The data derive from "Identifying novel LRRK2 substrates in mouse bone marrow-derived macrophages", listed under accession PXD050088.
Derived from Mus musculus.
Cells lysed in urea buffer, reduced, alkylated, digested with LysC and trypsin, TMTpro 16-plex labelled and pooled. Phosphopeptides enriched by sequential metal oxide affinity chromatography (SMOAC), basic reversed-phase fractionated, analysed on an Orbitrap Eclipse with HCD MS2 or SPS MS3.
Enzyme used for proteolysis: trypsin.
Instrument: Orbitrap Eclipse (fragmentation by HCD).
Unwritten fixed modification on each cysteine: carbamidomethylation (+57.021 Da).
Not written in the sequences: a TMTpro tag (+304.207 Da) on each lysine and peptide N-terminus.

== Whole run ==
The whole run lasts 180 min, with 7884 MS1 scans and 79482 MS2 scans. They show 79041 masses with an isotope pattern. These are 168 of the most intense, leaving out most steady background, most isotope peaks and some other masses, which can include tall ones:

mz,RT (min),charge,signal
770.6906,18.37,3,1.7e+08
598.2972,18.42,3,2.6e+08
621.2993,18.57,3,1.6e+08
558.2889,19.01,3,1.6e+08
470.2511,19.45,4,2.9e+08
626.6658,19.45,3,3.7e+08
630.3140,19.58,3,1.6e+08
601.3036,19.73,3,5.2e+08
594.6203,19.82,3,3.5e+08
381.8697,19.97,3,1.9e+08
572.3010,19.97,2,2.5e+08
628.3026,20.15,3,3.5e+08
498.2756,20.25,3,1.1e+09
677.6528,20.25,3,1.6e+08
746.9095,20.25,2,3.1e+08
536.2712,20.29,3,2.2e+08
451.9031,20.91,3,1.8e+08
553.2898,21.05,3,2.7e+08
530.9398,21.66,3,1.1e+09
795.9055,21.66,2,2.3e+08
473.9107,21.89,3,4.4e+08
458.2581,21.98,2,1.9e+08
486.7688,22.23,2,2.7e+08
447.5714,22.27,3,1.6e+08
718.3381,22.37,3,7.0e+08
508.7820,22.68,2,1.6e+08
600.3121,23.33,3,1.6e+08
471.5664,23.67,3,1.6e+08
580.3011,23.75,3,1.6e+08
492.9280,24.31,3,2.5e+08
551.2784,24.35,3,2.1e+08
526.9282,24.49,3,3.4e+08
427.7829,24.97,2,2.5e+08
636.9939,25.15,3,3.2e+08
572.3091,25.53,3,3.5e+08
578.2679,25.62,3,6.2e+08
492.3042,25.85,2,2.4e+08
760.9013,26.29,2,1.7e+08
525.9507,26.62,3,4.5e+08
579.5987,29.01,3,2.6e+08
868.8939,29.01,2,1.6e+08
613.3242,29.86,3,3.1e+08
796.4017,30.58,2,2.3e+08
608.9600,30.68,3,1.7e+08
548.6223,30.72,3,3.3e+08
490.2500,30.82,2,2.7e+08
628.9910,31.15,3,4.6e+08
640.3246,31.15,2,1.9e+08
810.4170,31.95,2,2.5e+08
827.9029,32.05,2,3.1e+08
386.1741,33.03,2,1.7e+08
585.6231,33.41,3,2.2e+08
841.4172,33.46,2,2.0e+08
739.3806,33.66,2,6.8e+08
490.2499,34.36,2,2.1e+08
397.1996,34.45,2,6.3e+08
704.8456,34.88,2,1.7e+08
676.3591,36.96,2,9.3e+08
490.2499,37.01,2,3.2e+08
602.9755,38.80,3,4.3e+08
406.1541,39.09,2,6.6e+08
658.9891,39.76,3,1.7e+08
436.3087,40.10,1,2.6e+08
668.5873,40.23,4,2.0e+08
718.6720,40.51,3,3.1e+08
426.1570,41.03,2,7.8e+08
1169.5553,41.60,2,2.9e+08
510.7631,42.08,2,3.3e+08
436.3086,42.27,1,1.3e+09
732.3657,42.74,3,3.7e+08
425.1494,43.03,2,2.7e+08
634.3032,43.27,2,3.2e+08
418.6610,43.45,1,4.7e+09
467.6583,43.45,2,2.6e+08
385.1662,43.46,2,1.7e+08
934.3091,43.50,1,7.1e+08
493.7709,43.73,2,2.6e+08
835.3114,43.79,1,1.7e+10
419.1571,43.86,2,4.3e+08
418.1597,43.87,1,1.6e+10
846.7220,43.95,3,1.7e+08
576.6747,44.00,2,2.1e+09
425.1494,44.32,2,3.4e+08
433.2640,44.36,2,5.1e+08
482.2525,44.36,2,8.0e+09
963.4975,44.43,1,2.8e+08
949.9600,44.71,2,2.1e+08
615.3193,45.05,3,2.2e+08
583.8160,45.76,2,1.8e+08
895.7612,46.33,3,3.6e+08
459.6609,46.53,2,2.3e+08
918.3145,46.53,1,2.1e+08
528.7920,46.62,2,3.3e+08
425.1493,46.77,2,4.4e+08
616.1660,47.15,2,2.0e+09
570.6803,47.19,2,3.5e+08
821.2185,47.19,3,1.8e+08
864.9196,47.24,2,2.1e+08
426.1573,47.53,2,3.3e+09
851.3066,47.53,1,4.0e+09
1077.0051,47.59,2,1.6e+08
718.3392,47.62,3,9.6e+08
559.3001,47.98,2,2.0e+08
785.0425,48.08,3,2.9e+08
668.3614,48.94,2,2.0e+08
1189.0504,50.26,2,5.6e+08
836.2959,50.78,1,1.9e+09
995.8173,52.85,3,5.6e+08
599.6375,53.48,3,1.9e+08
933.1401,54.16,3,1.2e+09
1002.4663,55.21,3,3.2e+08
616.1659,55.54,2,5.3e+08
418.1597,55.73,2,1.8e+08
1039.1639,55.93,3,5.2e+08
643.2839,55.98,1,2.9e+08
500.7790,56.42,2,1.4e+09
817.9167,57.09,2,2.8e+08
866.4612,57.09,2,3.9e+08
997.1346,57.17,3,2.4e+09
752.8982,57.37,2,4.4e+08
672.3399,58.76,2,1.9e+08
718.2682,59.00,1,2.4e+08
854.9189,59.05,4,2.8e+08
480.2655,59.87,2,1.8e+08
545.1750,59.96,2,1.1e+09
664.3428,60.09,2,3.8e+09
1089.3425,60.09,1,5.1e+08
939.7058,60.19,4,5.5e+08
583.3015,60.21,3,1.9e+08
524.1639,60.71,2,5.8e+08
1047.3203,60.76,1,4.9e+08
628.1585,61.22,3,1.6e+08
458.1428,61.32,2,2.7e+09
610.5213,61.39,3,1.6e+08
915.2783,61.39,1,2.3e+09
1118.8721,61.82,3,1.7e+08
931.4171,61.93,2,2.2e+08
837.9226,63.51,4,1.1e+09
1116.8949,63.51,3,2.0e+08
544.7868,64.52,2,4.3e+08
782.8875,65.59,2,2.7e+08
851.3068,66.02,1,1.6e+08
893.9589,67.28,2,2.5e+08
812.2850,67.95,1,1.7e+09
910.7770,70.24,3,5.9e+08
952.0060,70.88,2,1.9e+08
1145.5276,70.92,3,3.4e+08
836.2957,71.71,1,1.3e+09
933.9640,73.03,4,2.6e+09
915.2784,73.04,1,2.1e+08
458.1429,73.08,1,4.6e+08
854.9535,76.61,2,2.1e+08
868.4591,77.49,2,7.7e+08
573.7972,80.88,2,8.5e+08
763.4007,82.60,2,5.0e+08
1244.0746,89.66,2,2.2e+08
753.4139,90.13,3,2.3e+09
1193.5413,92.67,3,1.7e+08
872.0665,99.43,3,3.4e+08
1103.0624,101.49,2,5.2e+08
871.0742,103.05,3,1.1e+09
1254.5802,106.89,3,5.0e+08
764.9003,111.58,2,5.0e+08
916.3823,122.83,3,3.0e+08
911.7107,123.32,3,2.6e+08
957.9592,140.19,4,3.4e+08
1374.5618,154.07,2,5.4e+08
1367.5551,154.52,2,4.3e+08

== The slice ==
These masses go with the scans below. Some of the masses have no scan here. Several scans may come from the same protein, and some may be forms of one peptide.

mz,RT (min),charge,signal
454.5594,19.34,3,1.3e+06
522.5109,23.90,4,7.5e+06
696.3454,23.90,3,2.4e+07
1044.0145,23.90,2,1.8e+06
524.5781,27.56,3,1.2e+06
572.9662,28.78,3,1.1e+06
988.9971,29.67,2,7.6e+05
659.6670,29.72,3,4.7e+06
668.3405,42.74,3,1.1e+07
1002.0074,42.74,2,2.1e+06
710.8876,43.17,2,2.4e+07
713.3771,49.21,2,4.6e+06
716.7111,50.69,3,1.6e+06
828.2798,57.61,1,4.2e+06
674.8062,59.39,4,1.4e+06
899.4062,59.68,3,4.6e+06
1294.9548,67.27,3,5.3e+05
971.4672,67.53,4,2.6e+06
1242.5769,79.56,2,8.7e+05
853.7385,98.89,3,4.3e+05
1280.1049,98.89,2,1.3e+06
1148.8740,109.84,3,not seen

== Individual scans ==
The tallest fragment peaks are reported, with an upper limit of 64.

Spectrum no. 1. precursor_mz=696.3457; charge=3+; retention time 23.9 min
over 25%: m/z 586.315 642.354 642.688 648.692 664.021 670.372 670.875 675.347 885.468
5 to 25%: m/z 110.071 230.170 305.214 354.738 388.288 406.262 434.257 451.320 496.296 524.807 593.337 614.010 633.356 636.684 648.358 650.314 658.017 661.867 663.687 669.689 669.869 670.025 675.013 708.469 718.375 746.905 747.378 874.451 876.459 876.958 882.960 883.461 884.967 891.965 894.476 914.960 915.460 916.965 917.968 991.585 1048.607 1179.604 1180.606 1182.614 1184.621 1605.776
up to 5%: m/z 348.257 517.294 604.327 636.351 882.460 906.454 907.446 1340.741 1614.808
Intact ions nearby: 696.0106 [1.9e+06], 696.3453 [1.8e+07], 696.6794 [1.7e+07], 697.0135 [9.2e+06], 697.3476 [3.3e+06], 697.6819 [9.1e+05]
Labelled peaks: y1 +K (451.320), y3 +TR (708.469), y3(2+) (354.738), y6 +PGE (991.585), y6(2+) (496.296), y7 +G (1048.607), y7(2+) (524.807), y8(2+) +H (593.337), y10(2+) +PG (670.372), b1 +E (434.257), b2-64 (517.294), b3-98 (650.314), a1 (406.262), prec-98(3+) (663.687), prec-64(3+) (675.013), imm. H (110.071), tag ion (305.214), y10(2+) isotope (670.875)
Candidate sequences:
#1 EM[+15.9949]S[+79.9663]PGHGPGETRK (very strong, 99%)
Source protein: Band 4.1-like protein 2 (Epb41l2, O70318)

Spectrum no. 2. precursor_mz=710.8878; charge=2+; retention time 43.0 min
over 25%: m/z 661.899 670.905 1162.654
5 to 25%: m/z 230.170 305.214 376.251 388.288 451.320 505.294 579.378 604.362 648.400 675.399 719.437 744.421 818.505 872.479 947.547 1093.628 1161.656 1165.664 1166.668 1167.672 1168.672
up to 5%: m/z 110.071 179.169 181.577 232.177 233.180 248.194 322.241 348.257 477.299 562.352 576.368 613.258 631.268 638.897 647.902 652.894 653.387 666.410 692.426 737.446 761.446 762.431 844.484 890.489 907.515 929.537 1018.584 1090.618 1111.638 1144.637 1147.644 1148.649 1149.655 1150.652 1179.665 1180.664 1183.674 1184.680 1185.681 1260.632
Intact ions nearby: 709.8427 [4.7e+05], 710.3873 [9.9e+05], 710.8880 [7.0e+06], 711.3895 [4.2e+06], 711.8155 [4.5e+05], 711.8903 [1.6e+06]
Labelled peaks: y1 +K (451.320), y2 +Q (579.378), b1 +A (376.251), b2 +E (505.294), b3 +V (604.362), b4 +A (675.399), y2-17 (562.352), y3-98 (648.400), y4-98 (719.437), y5-98 (818.505), y6-98 (947.547), b5-98 (744.421), b6-98 (872.479), a1 (348.257), a2 (477.299), a3 (576.368), prec-98(2+) (661.899), tag ion (305.214)
Candidate sequences:
#1 AEVAS[+79.9663]QK (very strong, 99%)
Source protein: Band 4.1-like protein 2 (Epb41l2, O70318)

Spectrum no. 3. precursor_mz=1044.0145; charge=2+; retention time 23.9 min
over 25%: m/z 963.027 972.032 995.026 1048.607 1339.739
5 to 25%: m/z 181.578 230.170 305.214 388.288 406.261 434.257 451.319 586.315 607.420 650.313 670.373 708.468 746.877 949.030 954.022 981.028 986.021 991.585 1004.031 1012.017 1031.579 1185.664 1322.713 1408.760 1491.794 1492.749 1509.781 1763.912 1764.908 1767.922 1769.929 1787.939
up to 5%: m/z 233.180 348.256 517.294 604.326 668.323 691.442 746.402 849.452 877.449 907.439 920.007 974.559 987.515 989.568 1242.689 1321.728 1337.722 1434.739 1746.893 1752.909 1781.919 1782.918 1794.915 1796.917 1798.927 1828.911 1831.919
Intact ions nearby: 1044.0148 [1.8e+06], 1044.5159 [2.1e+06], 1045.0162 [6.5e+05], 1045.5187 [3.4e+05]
The same neutral mass as scan 1, at another charge and at about the same time. Recurring here: scan 1's b1, y1, y3, y6, y7 and y10(2+).
Labelled peaks: y1 +K (451.319), y2 +R (607.420), y3 +T (708.468), y6 +PGE (991.585), y7 +G (1048.607), y8 +H (1185.664), y9 +G (1242.689), y10 +P (1339.739), y10(2+) (670.373), b1 +E (434.257), y3-17 (691.442), y6-17 (974.559), y7-17 (1031.579), y10-18 (1321.728), y10-17 (1322.713), y11-98 (1408.760), b2-64 (517.294), b3-98 (650.313), a1 (406.261), prec-98(2+) (995.026), prec-64(2+) (1012.017), tag ion (305.214)
Candidate sequences:
#1 EM[+15.9949]S[+79.9663]PGHGPGETRK (very strong, 99%)
Source protein: Band 4.1-like protein 2 (Epb41l2, O70318)

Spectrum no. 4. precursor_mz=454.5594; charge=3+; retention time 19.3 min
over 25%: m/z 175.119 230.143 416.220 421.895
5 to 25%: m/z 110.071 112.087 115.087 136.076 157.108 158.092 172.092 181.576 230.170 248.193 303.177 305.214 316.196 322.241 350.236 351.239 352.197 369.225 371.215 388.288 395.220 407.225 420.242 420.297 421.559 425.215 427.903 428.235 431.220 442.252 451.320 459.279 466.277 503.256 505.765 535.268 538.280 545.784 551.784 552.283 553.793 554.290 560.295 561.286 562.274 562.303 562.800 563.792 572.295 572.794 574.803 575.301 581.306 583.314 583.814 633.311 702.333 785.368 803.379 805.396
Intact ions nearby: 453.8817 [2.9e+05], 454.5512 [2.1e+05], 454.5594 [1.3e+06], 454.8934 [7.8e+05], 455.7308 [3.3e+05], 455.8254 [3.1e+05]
Labelled peaks: y1 +R (175.119), y3 +SY (425.215), y4 +H (562.274), y5 +A (633.311), y1-18 (157.108), y1-17 (158.092), y6-98 (702.333), y7-98 (803.379), b3-98(2+) (316.196), b5-98(2+) (420.242), prec-98(3+) (421.895), imm. H (110.071), imm. R-17 (112.087), imm. Y (136.076), tag ion (305.214)
Candidate sequences:
#1 RTS[+79.9663]AHSYR (moderate, 80%)
#2 RT[+79.9663]SAHSYR (very weak, 10%)
Localization is not certain.
Source protein: Histone-lysine N-methyltransferase SETD2 (Setd2, E9Q5F9)

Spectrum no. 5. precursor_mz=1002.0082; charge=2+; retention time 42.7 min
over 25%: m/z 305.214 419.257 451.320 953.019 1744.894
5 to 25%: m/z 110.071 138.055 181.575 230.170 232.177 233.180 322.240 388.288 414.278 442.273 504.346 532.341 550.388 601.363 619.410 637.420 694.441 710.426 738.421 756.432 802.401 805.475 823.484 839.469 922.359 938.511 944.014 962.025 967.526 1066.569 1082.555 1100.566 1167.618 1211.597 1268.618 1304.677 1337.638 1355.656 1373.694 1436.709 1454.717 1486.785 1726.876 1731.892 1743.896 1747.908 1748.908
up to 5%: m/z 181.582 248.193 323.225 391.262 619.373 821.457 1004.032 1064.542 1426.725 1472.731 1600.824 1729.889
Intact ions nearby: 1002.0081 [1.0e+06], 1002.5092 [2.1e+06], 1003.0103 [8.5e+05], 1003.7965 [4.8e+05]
Labelled peaks: y1 +K (451.320), y2 +V (550.388), y3 +S (637.420), y4 +G (694.441), y5 +E (823.484), y6 +D (938.511), y7 +Q (1066.569), y8 +T (1167.618), y9 +H (1304.677), b1 +N (419.257), b2 +L (532.341), y3-18 (619.410), y5-18 (805.475), y10-98 (1373.694), y11-98 (1486.785), b3-98 (601.363), b4-98 (738.421), b5-98 (839.469), b6-98 (967.526), b7-98 (1082.555), b8-98 (1211.597), b9-98 (1268.618), b10-98 (1355.656), b11-98 (1454.717), a1 (391.262), a2 (504.346), prec-98(2+) (953.019), imm. H (110.071), tag ion (305.214)
Candidate sequences:
#1 NLS[+79.9663]HTQDEGSVK (moderate, 80%)
#2 NLSHT[+79.9663]QDEGSVK (very weak, 20%)
Localization is not certain.
Source protein: Uveal autoantigen with coiled-coil domains and ankyrin repeats (Uaca, Q8CGB3)

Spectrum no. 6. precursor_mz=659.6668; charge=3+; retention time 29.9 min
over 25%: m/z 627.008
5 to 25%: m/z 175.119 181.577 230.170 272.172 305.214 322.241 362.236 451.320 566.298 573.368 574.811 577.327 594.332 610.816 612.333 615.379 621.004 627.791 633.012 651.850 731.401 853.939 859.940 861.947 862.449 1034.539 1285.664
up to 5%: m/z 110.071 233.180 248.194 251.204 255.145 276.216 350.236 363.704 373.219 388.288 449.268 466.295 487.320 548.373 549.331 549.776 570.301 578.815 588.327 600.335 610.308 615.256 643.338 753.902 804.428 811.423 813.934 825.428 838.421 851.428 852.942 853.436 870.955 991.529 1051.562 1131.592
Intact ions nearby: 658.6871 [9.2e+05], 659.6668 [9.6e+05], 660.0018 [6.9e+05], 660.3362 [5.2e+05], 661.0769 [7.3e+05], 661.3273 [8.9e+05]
Labelled peaks: y1 +R (175.119), y2 +P (272.172), y3 +T (373.219), b1 +G (362.236), b2 +S (449.268), b3 +Q (577.327), b5 +PG (731.401), y2-17 (255.145), y5-98 (570.301), y6-98(2+) (363.704), y9-98 (1051.562), y10-98(2+) (574.811), y12-98(2+) (651.850), b6-17 (811.423), b12-98(2+) (753.902), b13-98(2+) (804.428), a3 (549.331), prec-98(3+) (627.008), tag ion (305.214)
Candidate sequences:
#1 GSQPGPPVERQS[+79.9663]TPR (strong, 95%)
Source protein: Band 4.1-like protein 2 (Epb41l2, O70318)

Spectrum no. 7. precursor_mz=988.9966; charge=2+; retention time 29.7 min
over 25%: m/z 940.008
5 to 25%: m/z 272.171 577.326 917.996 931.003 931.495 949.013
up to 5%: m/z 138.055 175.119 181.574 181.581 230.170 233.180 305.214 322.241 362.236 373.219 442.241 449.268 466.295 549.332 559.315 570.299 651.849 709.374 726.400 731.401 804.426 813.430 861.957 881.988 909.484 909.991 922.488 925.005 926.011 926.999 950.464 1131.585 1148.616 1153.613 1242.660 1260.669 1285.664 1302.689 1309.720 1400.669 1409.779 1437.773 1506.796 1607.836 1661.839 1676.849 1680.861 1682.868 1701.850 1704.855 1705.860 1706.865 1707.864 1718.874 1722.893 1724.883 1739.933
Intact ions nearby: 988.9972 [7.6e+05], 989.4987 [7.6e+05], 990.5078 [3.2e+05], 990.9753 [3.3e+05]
The same neutral mass as scan 6, at another charge and at about the same time. Recurring here: that scan's b1, b2, b3, b5, y1, y2 and y3.
Labelled peaks: y1 +R (175.119), y2 +P (272.171), y3 +T (373.219), y12 (1400.669), b1 +G (362.236), b2 +S (449.268), b3 +Q (577.326), b5 +PG (731.401), b9 (1153.613), b10 +R (1309.720), b11 +Q (1437.773), y4-98 (442.241), y5-98 (570.299), y6-98 (726.400), y10-98 (1148.616), y12-98 (1302.689), y12-98(2+) (651.849), b3-18 (559.315), b12-98 (1506.796), b13-98 (1607.836), b13-98(2+) (804.426), a3 (549.332), a11 (1409.779), prec-98(2+) (940.008), tag ion (305.214)
Candidate sequences:
#1 GSQPGPPVERQS[+79.9663]TPR (strong, 90%)
#2 GSQPGPPVERQST[+79.9663]PR (very weak, 5%)
Localization is not certain.
Source protein: Band 4.1-like protein 2 (Epb41l2, O70318)

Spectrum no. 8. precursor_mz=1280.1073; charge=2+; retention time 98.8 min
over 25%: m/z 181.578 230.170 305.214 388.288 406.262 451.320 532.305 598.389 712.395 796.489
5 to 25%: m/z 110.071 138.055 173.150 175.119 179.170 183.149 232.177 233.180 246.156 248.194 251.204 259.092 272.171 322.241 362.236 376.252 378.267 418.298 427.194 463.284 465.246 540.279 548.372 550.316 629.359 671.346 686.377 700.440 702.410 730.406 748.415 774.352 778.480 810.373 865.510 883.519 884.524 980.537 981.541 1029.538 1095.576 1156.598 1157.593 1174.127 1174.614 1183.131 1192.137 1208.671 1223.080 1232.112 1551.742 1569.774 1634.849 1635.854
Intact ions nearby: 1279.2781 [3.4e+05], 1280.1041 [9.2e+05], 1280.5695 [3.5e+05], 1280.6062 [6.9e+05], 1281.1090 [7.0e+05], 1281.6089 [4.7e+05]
Labelled peaks: y1 +K (451.320), y2 +F (598.389), y4 +PT (796.489), b1 +T (406.262), b2 +G (463.284), b3 +S (550.316), b5 +PT (748.415), y4-18 (778.480), y5-98 (865.510), y6-98 (980.537), b3-18 (532.305), b4-18 (629.359), b5-18 (730.406), b9-98 (1156.598), a1 (378.267), tag ion (305.214)
Candidate sequences:
#1 TGSPTPS[+79.9663]NQLNDS[+79.9663]PTFK (moderate, 80%)
#2 TGSPT[+79.9663]PSNQLNDS[+79.9663]PTFK (very weak, 10%)
#3 TGS[+79.9663]PTPSNQLNDS[+79.9663]PTFK (very weak, 5%)
Localization is not certain.
Source protein: Histone-lysine N-methyltransferase SETD2 (Setd2, E9Q5F9)

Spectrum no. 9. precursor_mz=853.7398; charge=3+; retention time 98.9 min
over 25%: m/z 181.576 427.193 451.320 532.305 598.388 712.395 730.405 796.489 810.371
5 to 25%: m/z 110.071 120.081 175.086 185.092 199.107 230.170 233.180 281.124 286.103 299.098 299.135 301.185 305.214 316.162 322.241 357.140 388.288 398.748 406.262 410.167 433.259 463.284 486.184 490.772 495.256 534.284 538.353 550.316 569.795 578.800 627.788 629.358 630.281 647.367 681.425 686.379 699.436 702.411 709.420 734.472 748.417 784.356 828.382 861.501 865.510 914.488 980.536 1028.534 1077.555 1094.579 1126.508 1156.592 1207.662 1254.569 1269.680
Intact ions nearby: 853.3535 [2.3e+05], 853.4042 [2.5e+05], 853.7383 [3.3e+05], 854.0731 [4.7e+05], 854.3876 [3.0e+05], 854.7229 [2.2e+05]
Labelled peaks: y1 +K (451.320), y2 +F (598.388), y3 +T (699.436), y4 +P (796.489), y4(2+) (398.748), b1 +T (406.262), b2 +G (463.284), b3 +S[+79.9663] (630.281), b5 +PT (828.382), b8 +PSN (1126.508), b9 +Q (1254.569), y3-18 (681.425), y5-98 (865.510), y5-98(2+) (433.259), y6-98 (980.536), y6-98(2+) (490.772), y7-98 (1094.579), y8-98 (1207.662), b3-98 (532.305), b4-98 (629.358), b5-98 (730.405), b5-18 (810.371), b7-98 (914.488), b8-98 (1028.534), b9-98 (1156.592), b10-98 (1269.680), internal-PS (185.092), internal-PT (199.107), internal-PSN-18 (281.124), internal-PSN (299.135), internal-PSNQ (427.193), imm. F (120.081), tag ion (305.214)
Candidate sequences:
#1 TGS[+79.9663]PTPSNQLNDS[+79.9663]PTFK (moderate, 80%)
#2 TGSPT[+79.9663]PSNQLNDS[+79.9663]PTFK (very weak, 10%)
#3 TGSPTPS[+79.9663]NQLNDS[+79.9663]PTFK (very weak, 5%)
Localization is not certain.
Source protein: Histone-lysine N-methyltransferase SETD2 (Setd2, E9Q5F9)

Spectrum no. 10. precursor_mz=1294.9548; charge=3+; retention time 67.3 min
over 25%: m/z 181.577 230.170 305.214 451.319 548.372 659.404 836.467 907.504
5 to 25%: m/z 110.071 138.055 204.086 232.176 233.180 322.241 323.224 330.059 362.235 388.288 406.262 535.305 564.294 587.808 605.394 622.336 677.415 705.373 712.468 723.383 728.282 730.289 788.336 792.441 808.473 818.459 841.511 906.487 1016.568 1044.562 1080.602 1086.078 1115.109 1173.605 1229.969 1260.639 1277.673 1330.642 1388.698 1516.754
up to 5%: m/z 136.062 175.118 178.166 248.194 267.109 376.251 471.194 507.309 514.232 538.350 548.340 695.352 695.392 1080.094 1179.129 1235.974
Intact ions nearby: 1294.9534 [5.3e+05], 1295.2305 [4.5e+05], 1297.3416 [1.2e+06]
Labelled peaks: y1 +K (451.319), y2 +P (548.372), y3 +E (677.415), y4 +D (792.441), y5 +N (906.487), b1 +T (406.262), b2 +E (535.305), b3 +S (622.336), b4 +T (723.383), b5 +L (836.467), b6 +A (907.504), b7 +H (1044.562), b8 +E (1173.605), b9 +S (1260.639), b10 +Q (1388.698), b11 +Q (1516.754), b14(2+) +PIK (1080.094), y3-18 (659.404), y9-98 (1330.642), b4-18 (705.373), b5-18 (818.459), b16-98(2+) (1179.129), a2 (507.309), a4 (695.392), a5 (808.473), a7 (1016.568), internal-HE (267.109), imm. H (110.071), tag ion (305.214), b14(2+) isotope (1080.602)
Candidate sequences:
#1 TESTLAHESQQPIKS[+79.9663]EPES[+79.9663]ENDEPK (very strong, 99%)
Source protein: Lysine-specific demethylase 2B (Kdm2b, Q6P1G2)

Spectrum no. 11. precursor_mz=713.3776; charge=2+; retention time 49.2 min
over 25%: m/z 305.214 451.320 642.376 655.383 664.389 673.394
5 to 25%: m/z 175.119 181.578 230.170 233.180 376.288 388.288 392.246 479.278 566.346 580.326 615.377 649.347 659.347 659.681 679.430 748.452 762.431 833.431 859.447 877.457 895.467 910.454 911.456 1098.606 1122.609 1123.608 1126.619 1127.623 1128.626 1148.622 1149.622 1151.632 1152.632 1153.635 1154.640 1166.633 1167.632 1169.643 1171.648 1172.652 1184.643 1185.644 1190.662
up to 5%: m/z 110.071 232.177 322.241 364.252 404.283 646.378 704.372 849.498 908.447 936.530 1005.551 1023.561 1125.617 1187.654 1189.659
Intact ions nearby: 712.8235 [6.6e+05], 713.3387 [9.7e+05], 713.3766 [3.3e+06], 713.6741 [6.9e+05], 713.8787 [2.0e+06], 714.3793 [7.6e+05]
Labelled peaks: y1 +K (451.320), y2 +D (566.346), y3 +I (679.430), b1 +S (392.246), b2 +S (479.278), b3 +T (580.326), y4-98 (748.452), y5-98 (849.498), y6-98 (936.530), b4-98 (649.347), b5-98 (762.431), b6-98 (877.457), a1 (364.252), prec-98(2+) (664.389), prec-18(2+) (704.372), tag ion (305.214)
Candidate sequences:
#1 SSTS[+79.9663]IDK (strong, 90%)
Source protein: Histone-lysine N-methyltransferase SETD2 (Setd2, E9Q5F9)

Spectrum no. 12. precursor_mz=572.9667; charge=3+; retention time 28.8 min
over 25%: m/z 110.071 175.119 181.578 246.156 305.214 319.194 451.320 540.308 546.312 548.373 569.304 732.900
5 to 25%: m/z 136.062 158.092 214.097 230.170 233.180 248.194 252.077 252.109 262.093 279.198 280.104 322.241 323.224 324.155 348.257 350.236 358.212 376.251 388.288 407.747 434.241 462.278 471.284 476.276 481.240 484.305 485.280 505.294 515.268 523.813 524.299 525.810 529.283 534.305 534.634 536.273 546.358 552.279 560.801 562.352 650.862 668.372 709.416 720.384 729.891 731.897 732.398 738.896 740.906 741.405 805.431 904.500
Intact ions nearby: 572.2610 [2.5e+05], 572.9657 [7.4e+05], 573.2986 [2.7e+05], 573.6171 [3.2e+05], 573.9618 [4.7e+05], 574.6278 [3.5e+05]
Labelled peaks: y1 +R (175.119), y2 +A (246.156), y5 +PPE (569.304), y6 +V (668.372), y7 +H (805.431), y8 +V (904.500), y1-17 (158.092), y5-17 (552.279), b4-98(2+) (358.212), b5-98(2+) (407.747), b6-98(2+) (476.276), b7-98(2+) (525.810), prec-98(3+) (540.308), internal-PPE (324.155), imm. H (110.071), tag ion (305.214)
Candidate sequences:
#1 NRAS[+79.9663]VHVPPEAR (very strong, 99%)
Source protein: Fibroblast growth factor receptor substrate 2 (Frs2, Q8C180)

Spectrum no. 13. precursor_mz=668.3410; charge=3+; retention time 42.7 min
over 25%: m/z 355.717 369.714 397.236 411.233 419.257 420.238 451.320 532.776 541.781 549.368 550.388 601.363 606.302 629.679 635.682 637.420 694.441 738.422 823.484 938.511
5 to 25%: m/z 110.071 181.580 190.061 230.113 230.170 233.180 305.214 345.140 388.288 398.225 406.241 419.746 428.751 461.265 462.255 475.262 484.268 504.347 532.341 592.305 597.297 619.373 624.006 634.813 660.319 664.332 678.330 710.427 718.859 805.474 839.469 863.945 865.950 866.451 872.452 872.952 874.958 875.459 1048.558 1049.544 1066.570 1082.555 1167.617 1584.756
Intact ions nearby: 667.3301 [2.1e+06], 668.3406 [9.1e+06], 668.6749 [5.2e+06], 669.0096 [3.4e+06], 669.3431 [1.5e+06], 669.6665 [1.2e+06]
Labelled peaks: y1 +K (451.320), y2 +V (550.388), y3 +S (637.420), y4 +G (694.441), y5 +E (823.484), y6 +D (938.511), y7 +Q (1066.570), y8 +T (1167.617), y11 +LS[+79.9663]H (1584.756), b1 +N (419.257), b2 +L (532.341), y5-18 (805.474), y7-18 (1048.558), y7-17 (1049.544), b3-98 (601.363), b4-98 (738.422), b4-98(2+) (369.714), b5-98 (839.469), b5-98(2+) (420.238), b6-98(2+) (484.268), b7-98 (1082.555), b7-98(2+) (541.781), b8-98(2+) (606.302), b9-98(2+) (634.813), b10-98(2+) (678.330), a2 (504.347), prec-98(3+) (635.682), internal-TQ (230.113), internal-TQD (345.140), imm. H (110.071), tag ion (305.214)
Candidate sequences:
#1 NLS[+79.9663]HTQDEGSVK (very strong, 99%)
Source protein: Uveal autoantigen with coiled-coil domains and ankyrin repeats (Uaca, Q8CGB3)

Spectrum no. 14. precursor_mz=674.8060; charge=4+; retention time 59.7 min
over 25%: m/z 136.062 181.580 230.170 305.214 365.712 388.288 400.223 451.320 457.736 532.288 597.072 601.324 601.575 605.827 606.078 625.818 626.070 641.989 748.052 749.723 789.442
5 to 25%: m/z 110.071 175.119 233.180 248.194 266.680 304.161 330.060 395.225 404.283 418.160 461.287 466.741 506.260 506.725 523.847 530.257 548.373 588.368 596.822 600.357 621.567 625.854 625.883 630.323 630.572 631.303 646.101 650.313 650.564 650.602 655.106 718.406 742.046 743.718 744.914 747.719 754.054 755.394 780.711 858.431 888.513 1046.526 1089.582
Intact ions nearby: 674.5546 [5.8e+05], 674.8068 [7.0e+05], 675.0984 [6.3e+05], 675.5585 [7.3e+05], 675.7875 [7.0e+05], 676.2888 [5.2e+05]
Labelled peaks: y1 +K (451.320), y3(2+) +YK (523.847), y4(2+) +E (588.368), b2(2+) +AR (266.680), y7-98(2+) (744.914), b4-98(2+) (365.712), b6-98(2+) (506.725), prec-98(4+) (650.313), tag ion (305.214), prec-98(4+) isotope (650.564)
Candidate sequences:
#1 ARES[+79.9663]S[+79.9663]DS[+79.9663]EDEYKK (moderate, 75%)
#2 other (very weak, 25%)
Source protein: Histone-lysine N-methyltransferase SETD2 (Setd2, E9Q5F9), if the peptide is right

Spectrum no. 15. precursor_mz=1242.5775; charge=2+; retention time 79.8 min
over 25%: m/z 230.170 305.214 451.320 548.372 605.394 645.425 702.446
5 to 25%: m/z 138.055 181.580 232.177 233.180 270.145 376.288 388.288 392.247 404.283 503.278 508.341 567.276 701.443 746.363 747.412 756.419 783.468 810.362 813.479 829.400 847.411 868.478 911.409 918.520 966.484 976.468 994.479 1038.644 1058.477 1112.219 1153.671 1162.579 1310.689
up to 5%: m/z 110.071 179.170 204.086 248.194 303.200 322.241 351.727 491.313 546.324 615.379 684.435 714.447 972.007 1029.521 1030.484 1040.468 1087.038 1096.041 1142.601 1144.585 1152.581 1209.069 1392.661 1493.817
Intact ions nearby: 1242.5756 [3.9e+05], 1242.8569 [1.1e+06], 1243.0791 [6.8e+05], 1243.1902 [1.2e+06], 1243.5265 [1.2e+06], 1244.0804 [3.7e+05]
Labelled peaks: y1 +K (451.320), y2 +P (548.372), y3 +P (645.425), b2 +M[+15.9949]D (567.276), b5 +AGD (810.362), b6 +T (911.409), b7 +F (1058.477), y4-98 (714.447), b2-64 (503.278), b5-64 (746.363), b6-64 (847.411), b7-64 (994.479), b7-18 (1040.468), b11-64 (1392.661), a7 (1030.484), internal-PAT (270.145), tag ion (305.214)
Candidate sequences:
#1 M[+15.9949]DAGDTFPATEESS[+79.9663]PPK (strong, 95%)
Source protein: Histone-lysine N-methyltransferase SETD2 (Setd2, E9Q5F9)

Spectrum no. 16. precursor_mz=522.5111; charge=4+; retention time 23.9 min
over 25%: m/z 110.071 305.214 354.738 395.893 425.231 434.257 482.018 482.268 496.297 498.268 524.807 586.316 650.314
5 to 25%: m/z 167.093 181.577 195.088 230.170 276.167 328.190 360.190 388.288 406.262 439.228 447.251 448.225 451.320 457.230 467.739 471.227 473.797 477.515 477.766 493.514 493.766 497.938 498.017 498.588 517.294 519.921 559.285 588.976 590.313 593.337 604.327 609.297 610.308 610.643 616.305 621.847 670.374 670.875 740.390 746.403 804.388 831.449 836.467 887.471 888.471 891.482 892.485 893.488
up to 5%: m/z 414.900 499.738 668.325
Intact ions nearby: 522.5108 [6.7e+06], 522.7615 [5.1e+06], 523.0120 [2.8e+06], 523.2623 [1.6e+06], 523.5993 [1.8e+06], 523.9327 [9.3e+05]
Same neutral mass as scan 1, at another charge and at about the same time. The peaks in common include scan 1's b1, y1, y3(2+), y6(2+), y7(2+), y8(2+) and y10(2+).
Labelled peaks: y1 +K (451.320), y3(2+) +TR (354.738), y6(2+) +PGE (496.297), y7(2+) +G (524.807), y8(2+) +H (593.337), y8(3+) (395.893), y9(2+) +G (621.847), y9(3+) (414.900), y10(2+) +P (670.374), y10(3+) (447.251), b1 +E (434.257), b2-64 (517.294), b3-98 (650.314), b5-98 (804.388), b6-98(2+) (471.227), b7-98(2+) (499.738), a1 (406.262), prec-98(4+) (498.017), internal-GH-28 (167.093), internal-GH (195.088), imm. H (110.071), tag ion (305.214), prec-98(4+) isotope (498.268), y10(2+) isotope (670.875)
Candidate sequences:
#1 EM[+15.9949]S[+79.9663]PGHGPGETRK (very strong, 99%)
Source protein: Band 4.1-like protein 2 (Epb41l2, O70318)

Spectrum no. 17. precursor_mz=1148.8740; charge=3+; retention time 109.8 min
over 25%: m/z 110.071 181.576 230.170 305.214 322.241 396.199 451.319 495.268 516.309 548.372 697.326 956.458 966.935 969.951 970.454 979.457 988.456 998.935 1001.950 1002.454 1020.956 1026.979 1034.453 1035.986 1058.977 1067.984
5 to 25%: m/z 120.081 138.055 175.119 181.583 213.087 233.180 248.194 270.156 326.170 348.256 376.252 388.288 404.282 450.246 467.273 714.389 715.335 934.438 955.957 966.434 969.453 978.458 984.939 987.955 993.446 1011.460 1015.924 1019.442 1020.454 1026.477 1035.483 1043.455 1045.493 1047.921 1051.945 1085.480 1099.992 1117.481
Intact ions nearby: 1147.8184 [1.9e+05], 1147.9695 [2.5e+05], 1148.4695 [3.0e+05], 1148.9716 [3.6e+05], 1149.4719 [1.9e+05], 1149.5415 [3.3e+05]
Labelled peaks: no ion series assigned
Candidate sequences: none found

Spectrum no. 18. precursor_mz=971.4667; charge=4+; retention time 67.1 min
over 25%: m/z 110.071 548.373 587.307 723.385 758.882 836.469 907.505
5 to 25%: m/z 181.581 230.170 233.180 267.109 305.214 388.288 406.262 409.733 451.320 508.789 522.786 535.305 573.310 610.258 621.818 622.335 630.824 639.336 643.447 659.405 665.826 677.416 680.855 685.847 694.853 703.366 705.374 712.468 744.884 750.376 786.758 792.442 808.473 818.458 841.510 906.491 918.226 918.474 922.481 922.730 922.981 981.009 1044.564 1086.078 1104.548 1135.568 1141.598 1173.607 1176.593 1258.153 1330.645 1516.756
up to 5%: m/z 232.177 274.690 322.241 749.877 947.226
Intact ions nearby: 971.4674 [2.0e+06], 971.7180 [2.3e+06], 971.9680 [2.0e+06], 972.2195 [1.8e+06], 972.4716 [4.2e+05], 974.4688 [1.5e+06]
Same neutral mass as scan 10, in a different charge state and at about the same time. The peaks in common include that scan's b7, b8, b11, y1, y2, y3, y4 and y5.
Labelled peaks: y1 +K (451.320), y2 +P (548.373), y2(2+) (274.690), y3 +E (677.416), y4 +D (792.442), y5 +N (906.491), b1 +T (406.262), b2 +E (535.305), b3 +S (622.335), b4 +T (723.385), b5 +L (836.469), b6 +A (907.505), b7 +H (1044.564), b7(2+) (522.786), b8 +E (1173.607), b8(2+) (587.307), b9(2+) +S (630.824), b10(2+) +Q (694.853), b11 +Q (1516.756), b11(2+) (758.882), y3-18 (659.405), y7-98 (1104.548), y9-98 (1330.645), y9-98(2+) (665.826), b4-18 (705.374), b5-18 (818.458), b9-18(2+) (621.818), b10-18(2+) (685.847), b11-18(2+) (749.877), b11-17(2+) (750.376), a5 (808.473), internal-HE (267.109), internal-PIK (643.447), imm. H (110.071), tag ion (305.214)
Candidate sequences:
#1 TESTLAHESQQPIKS[+79.9663]EPES[+79.9663]ENDEPK (strong, 95%)
Source protein: Lysine-specific demethylase 2B (Kdm2b, Q6P1G2)

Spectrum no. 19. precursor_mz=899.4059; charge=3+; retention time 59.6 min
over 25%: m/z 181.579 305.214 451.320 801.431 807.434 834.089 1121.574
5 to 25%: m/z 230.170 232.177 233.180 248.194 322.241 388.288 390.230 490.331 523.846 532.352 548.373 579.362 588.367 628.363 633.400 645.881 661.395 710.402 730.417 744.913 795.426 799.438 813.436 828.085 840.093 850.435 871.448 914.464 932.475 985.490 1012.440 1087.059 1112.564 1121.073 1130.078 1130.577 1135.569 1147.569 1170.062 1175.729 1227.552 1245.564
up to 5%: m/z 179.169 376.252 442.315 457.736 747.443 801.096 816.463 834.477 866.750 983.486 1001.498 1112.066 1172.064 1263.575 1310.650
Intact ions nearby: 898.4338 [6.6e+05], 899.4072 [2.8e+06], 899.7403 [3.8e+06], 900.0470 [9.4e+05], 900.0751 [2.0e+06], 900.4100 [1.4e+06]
Labelled peaks: y1 +K (451.320), y2(2+) +K (442.315), y3(2+) +Y (523.846), y4 +E (1175.729), y4(2+) (588.367), y5(2+) +D (645.881), y6(2+) +E (710.402), b1 +A (376.252), b2 +R (532.352), b3 +E (661.395), y4-18(2+) (579.362), y7-98(2+) (744.913), b4-98 (730.417), b6-98 (1012.440), a3 (633.400), prec-98(3+) (866.750), tag ion (305.214)
Candidate sequences:
#1 ARES[+79.9663]S[+79.9663]DS[+79.9663]EDEYKK (strong, 95%)
Source protein: Histone-lysine N-methyltransferase SETD2 (Setd2, E9Q5F9)

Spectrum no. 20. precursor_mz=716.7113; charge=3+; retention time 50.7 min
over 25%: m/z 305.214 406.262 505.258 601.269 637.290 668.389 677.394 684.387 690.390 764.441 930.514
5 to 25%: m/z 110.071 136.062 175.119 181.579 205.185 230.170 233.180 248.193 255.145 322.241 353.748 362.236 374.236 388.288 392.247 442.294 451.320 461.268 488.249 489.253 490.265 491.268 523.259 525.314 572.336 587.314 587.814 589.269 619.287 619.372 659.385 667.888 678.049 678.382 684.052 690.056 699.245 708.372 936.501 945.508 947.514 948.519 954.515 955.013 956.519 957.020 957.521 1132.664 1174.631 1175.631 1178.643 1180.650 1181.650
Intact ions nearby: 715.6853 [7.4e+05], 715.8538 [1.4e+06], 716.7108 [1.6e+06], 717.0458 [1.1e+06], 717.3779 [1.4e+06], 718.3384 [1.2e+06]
Labelled peaks: y1 +K (451.320), y3(2+) +VR (353.748), y7 (1132.664), b1 +S (392.247), b2-98 (461.268), prec-98(3+) (684.052), tag ion (305.214)
Candidate sequences:
#1 SS[+79.9663]VETQPAEEVRK (moderate, 70%)
#2 SSVET[+79.9663]QPAEEVRK (very weak, 20%)
#3 other (very weak, 10%)
Localization is not certain.
Source protein: Band 4.1-like protein 2 (Epb41l2, O70318)

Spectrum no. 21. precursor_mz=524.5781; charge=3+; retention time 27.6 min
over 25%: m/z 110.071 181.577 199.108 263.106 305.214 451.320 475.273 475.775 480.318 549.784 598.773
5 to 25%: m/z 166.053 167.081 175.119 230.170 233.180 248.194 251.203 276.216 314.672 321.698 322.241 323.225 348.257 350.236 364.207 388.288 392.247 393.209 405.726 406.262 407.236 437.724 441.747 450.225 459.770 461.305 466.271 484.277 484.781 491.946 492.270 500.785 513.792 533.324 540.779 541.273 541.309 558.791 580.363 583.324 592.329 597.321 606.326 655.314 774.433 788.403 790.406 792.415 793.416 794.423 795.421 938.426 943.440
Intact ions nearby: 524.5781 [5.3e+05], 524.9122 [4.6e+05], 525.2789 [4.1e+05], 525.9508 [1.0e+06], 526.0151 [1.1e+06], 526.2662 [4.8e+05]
Labelled peaks: y1 +M[+15.9949] (166.053), y2 +P (263.106), b1 +T (406.262), b4(2+) +RHN (407.236), b7(2+) +S[+79.9663]TD (598.773), b8(2+) +L (655.314), y2-64 (199.108), b5-98(2+) (441.747), b6-98(2+) (492.270), b7-98(2+) (549.784), b8-98(2+) (606.326), imm. H (110.071), tag ion (305.214)
Candidate sequences:
#1 TRHNS[+79.9663]TDLPM[+15.9949] (strong, 90%)
#2 TRHNST[+79.9663]DLPM[+15.9949] (very weak, 10%)
Localization is not certain.
Source protein: Fibroblast growth factor receptor substrate 2 (Frs2, Q8C180)

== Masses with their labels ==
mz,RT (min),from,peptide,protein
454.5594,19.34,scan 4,RTS[+79.9663]AHSYR (site uncertain),Setd2
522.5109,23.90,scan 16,EM[+15.9949]S[+79.9663]PGHGPGETRK,Epb41l2
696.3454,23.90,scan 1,EM[+15.9949]S[+79.9663]PGHGPGETRK,Epb41l2
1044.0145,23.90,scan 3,EM[+15.9949]S[+79.9663]PGHGPGETRK,Epb41l2
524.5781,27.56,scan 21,TRHNS[+79.9663]TDLPM[+15.9949] (site uncertain),Frs2
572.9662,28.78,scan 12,NRAS[+79.9663]VHVPPEAR,Frs2
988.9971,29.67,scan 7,GSQPGPPVERQS[+79.9663]TPR (site uncertain),Epb41l2
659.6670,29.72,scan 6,GSQPGPPVERQS[+79.9663]TPR,Epb41l2
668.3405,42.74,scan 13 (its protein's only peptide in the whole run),NLS[+79.9663]HTQDEGSVK,Uaca (rests on one peptide)
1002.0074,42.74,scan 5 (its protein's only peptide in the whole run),NLS[+79.9663]HTQDEGSVK (site uncertain),Uaca (rests on one peptide)
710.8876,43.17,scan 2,AEVAS[+79.9663]QK,Epb41l2
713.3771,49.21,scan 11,SSTS[+79.9663]IDK,Setd2
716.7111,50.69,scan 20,SS[+79.9663]VETQPAEEVRK (site uncertain),Epb41l2
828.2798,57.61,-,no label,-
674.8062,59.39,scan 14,ARES[+79.9663]S[+79.9663]DS[+79.9663]EDEYKK (uncertain),"Setd2, if the peptide is right"
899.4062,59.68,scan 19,ARES[+79.9663]S[+79.9663]DS[+79.9663]EDEYKK,Setd2
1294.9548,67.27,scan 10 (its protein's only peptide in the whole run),TESTLAHESQQPIKS[+79.9663]EPES[+79.9663]ENDEPK,Kdm2b (rests on one peptide)
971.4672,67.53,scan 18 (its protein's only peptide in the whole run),TESTLAHESQQPIKS[+79.9663]EPES[+79.9663]ENDEPK,Kdm2b (rests on one peptide)
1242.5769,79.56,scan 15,M[+15.9949]DAGDTFPATEESS[+79.9663]PPK,Setd2
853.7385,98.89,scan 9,TGS[+79.9663]PTPSNQLNDS[+79.9663]PTFK (site uncertain),Setd2
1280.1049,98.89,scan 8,TGSPTPS[+79.9663]NQLNDS[+79.9663]PTFK (site uncertain),Setd2
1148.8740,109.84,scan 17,no label,-

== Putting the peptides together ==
- Scans 1, 2, 3, 6, 7, 16 and 20: 4 peptides of Band 4.1-like protein 2 (Epb41l2, O70318). These scans cover residues 45-59, 152-164, 197-203 and 696-708 of its 988 residues.
- Scans 4, 8, 9, 11, 15 and 19: 5 peptides of Histone-lysine N-methyltransferase SETD2 (Setd2, E9Q5F9). These scans cover residues 119-135, 342-348, 456-468, 473-480 and 612-628 of its 2537 residues. Scan 14 may belong here too.
- Scans 12 and 21: 2 peptides of Fibroblast growth factor receptor substrate 2 (Frs2, Q8C180). These scans cover residues 208-219 and 499-508 of its 508 residues.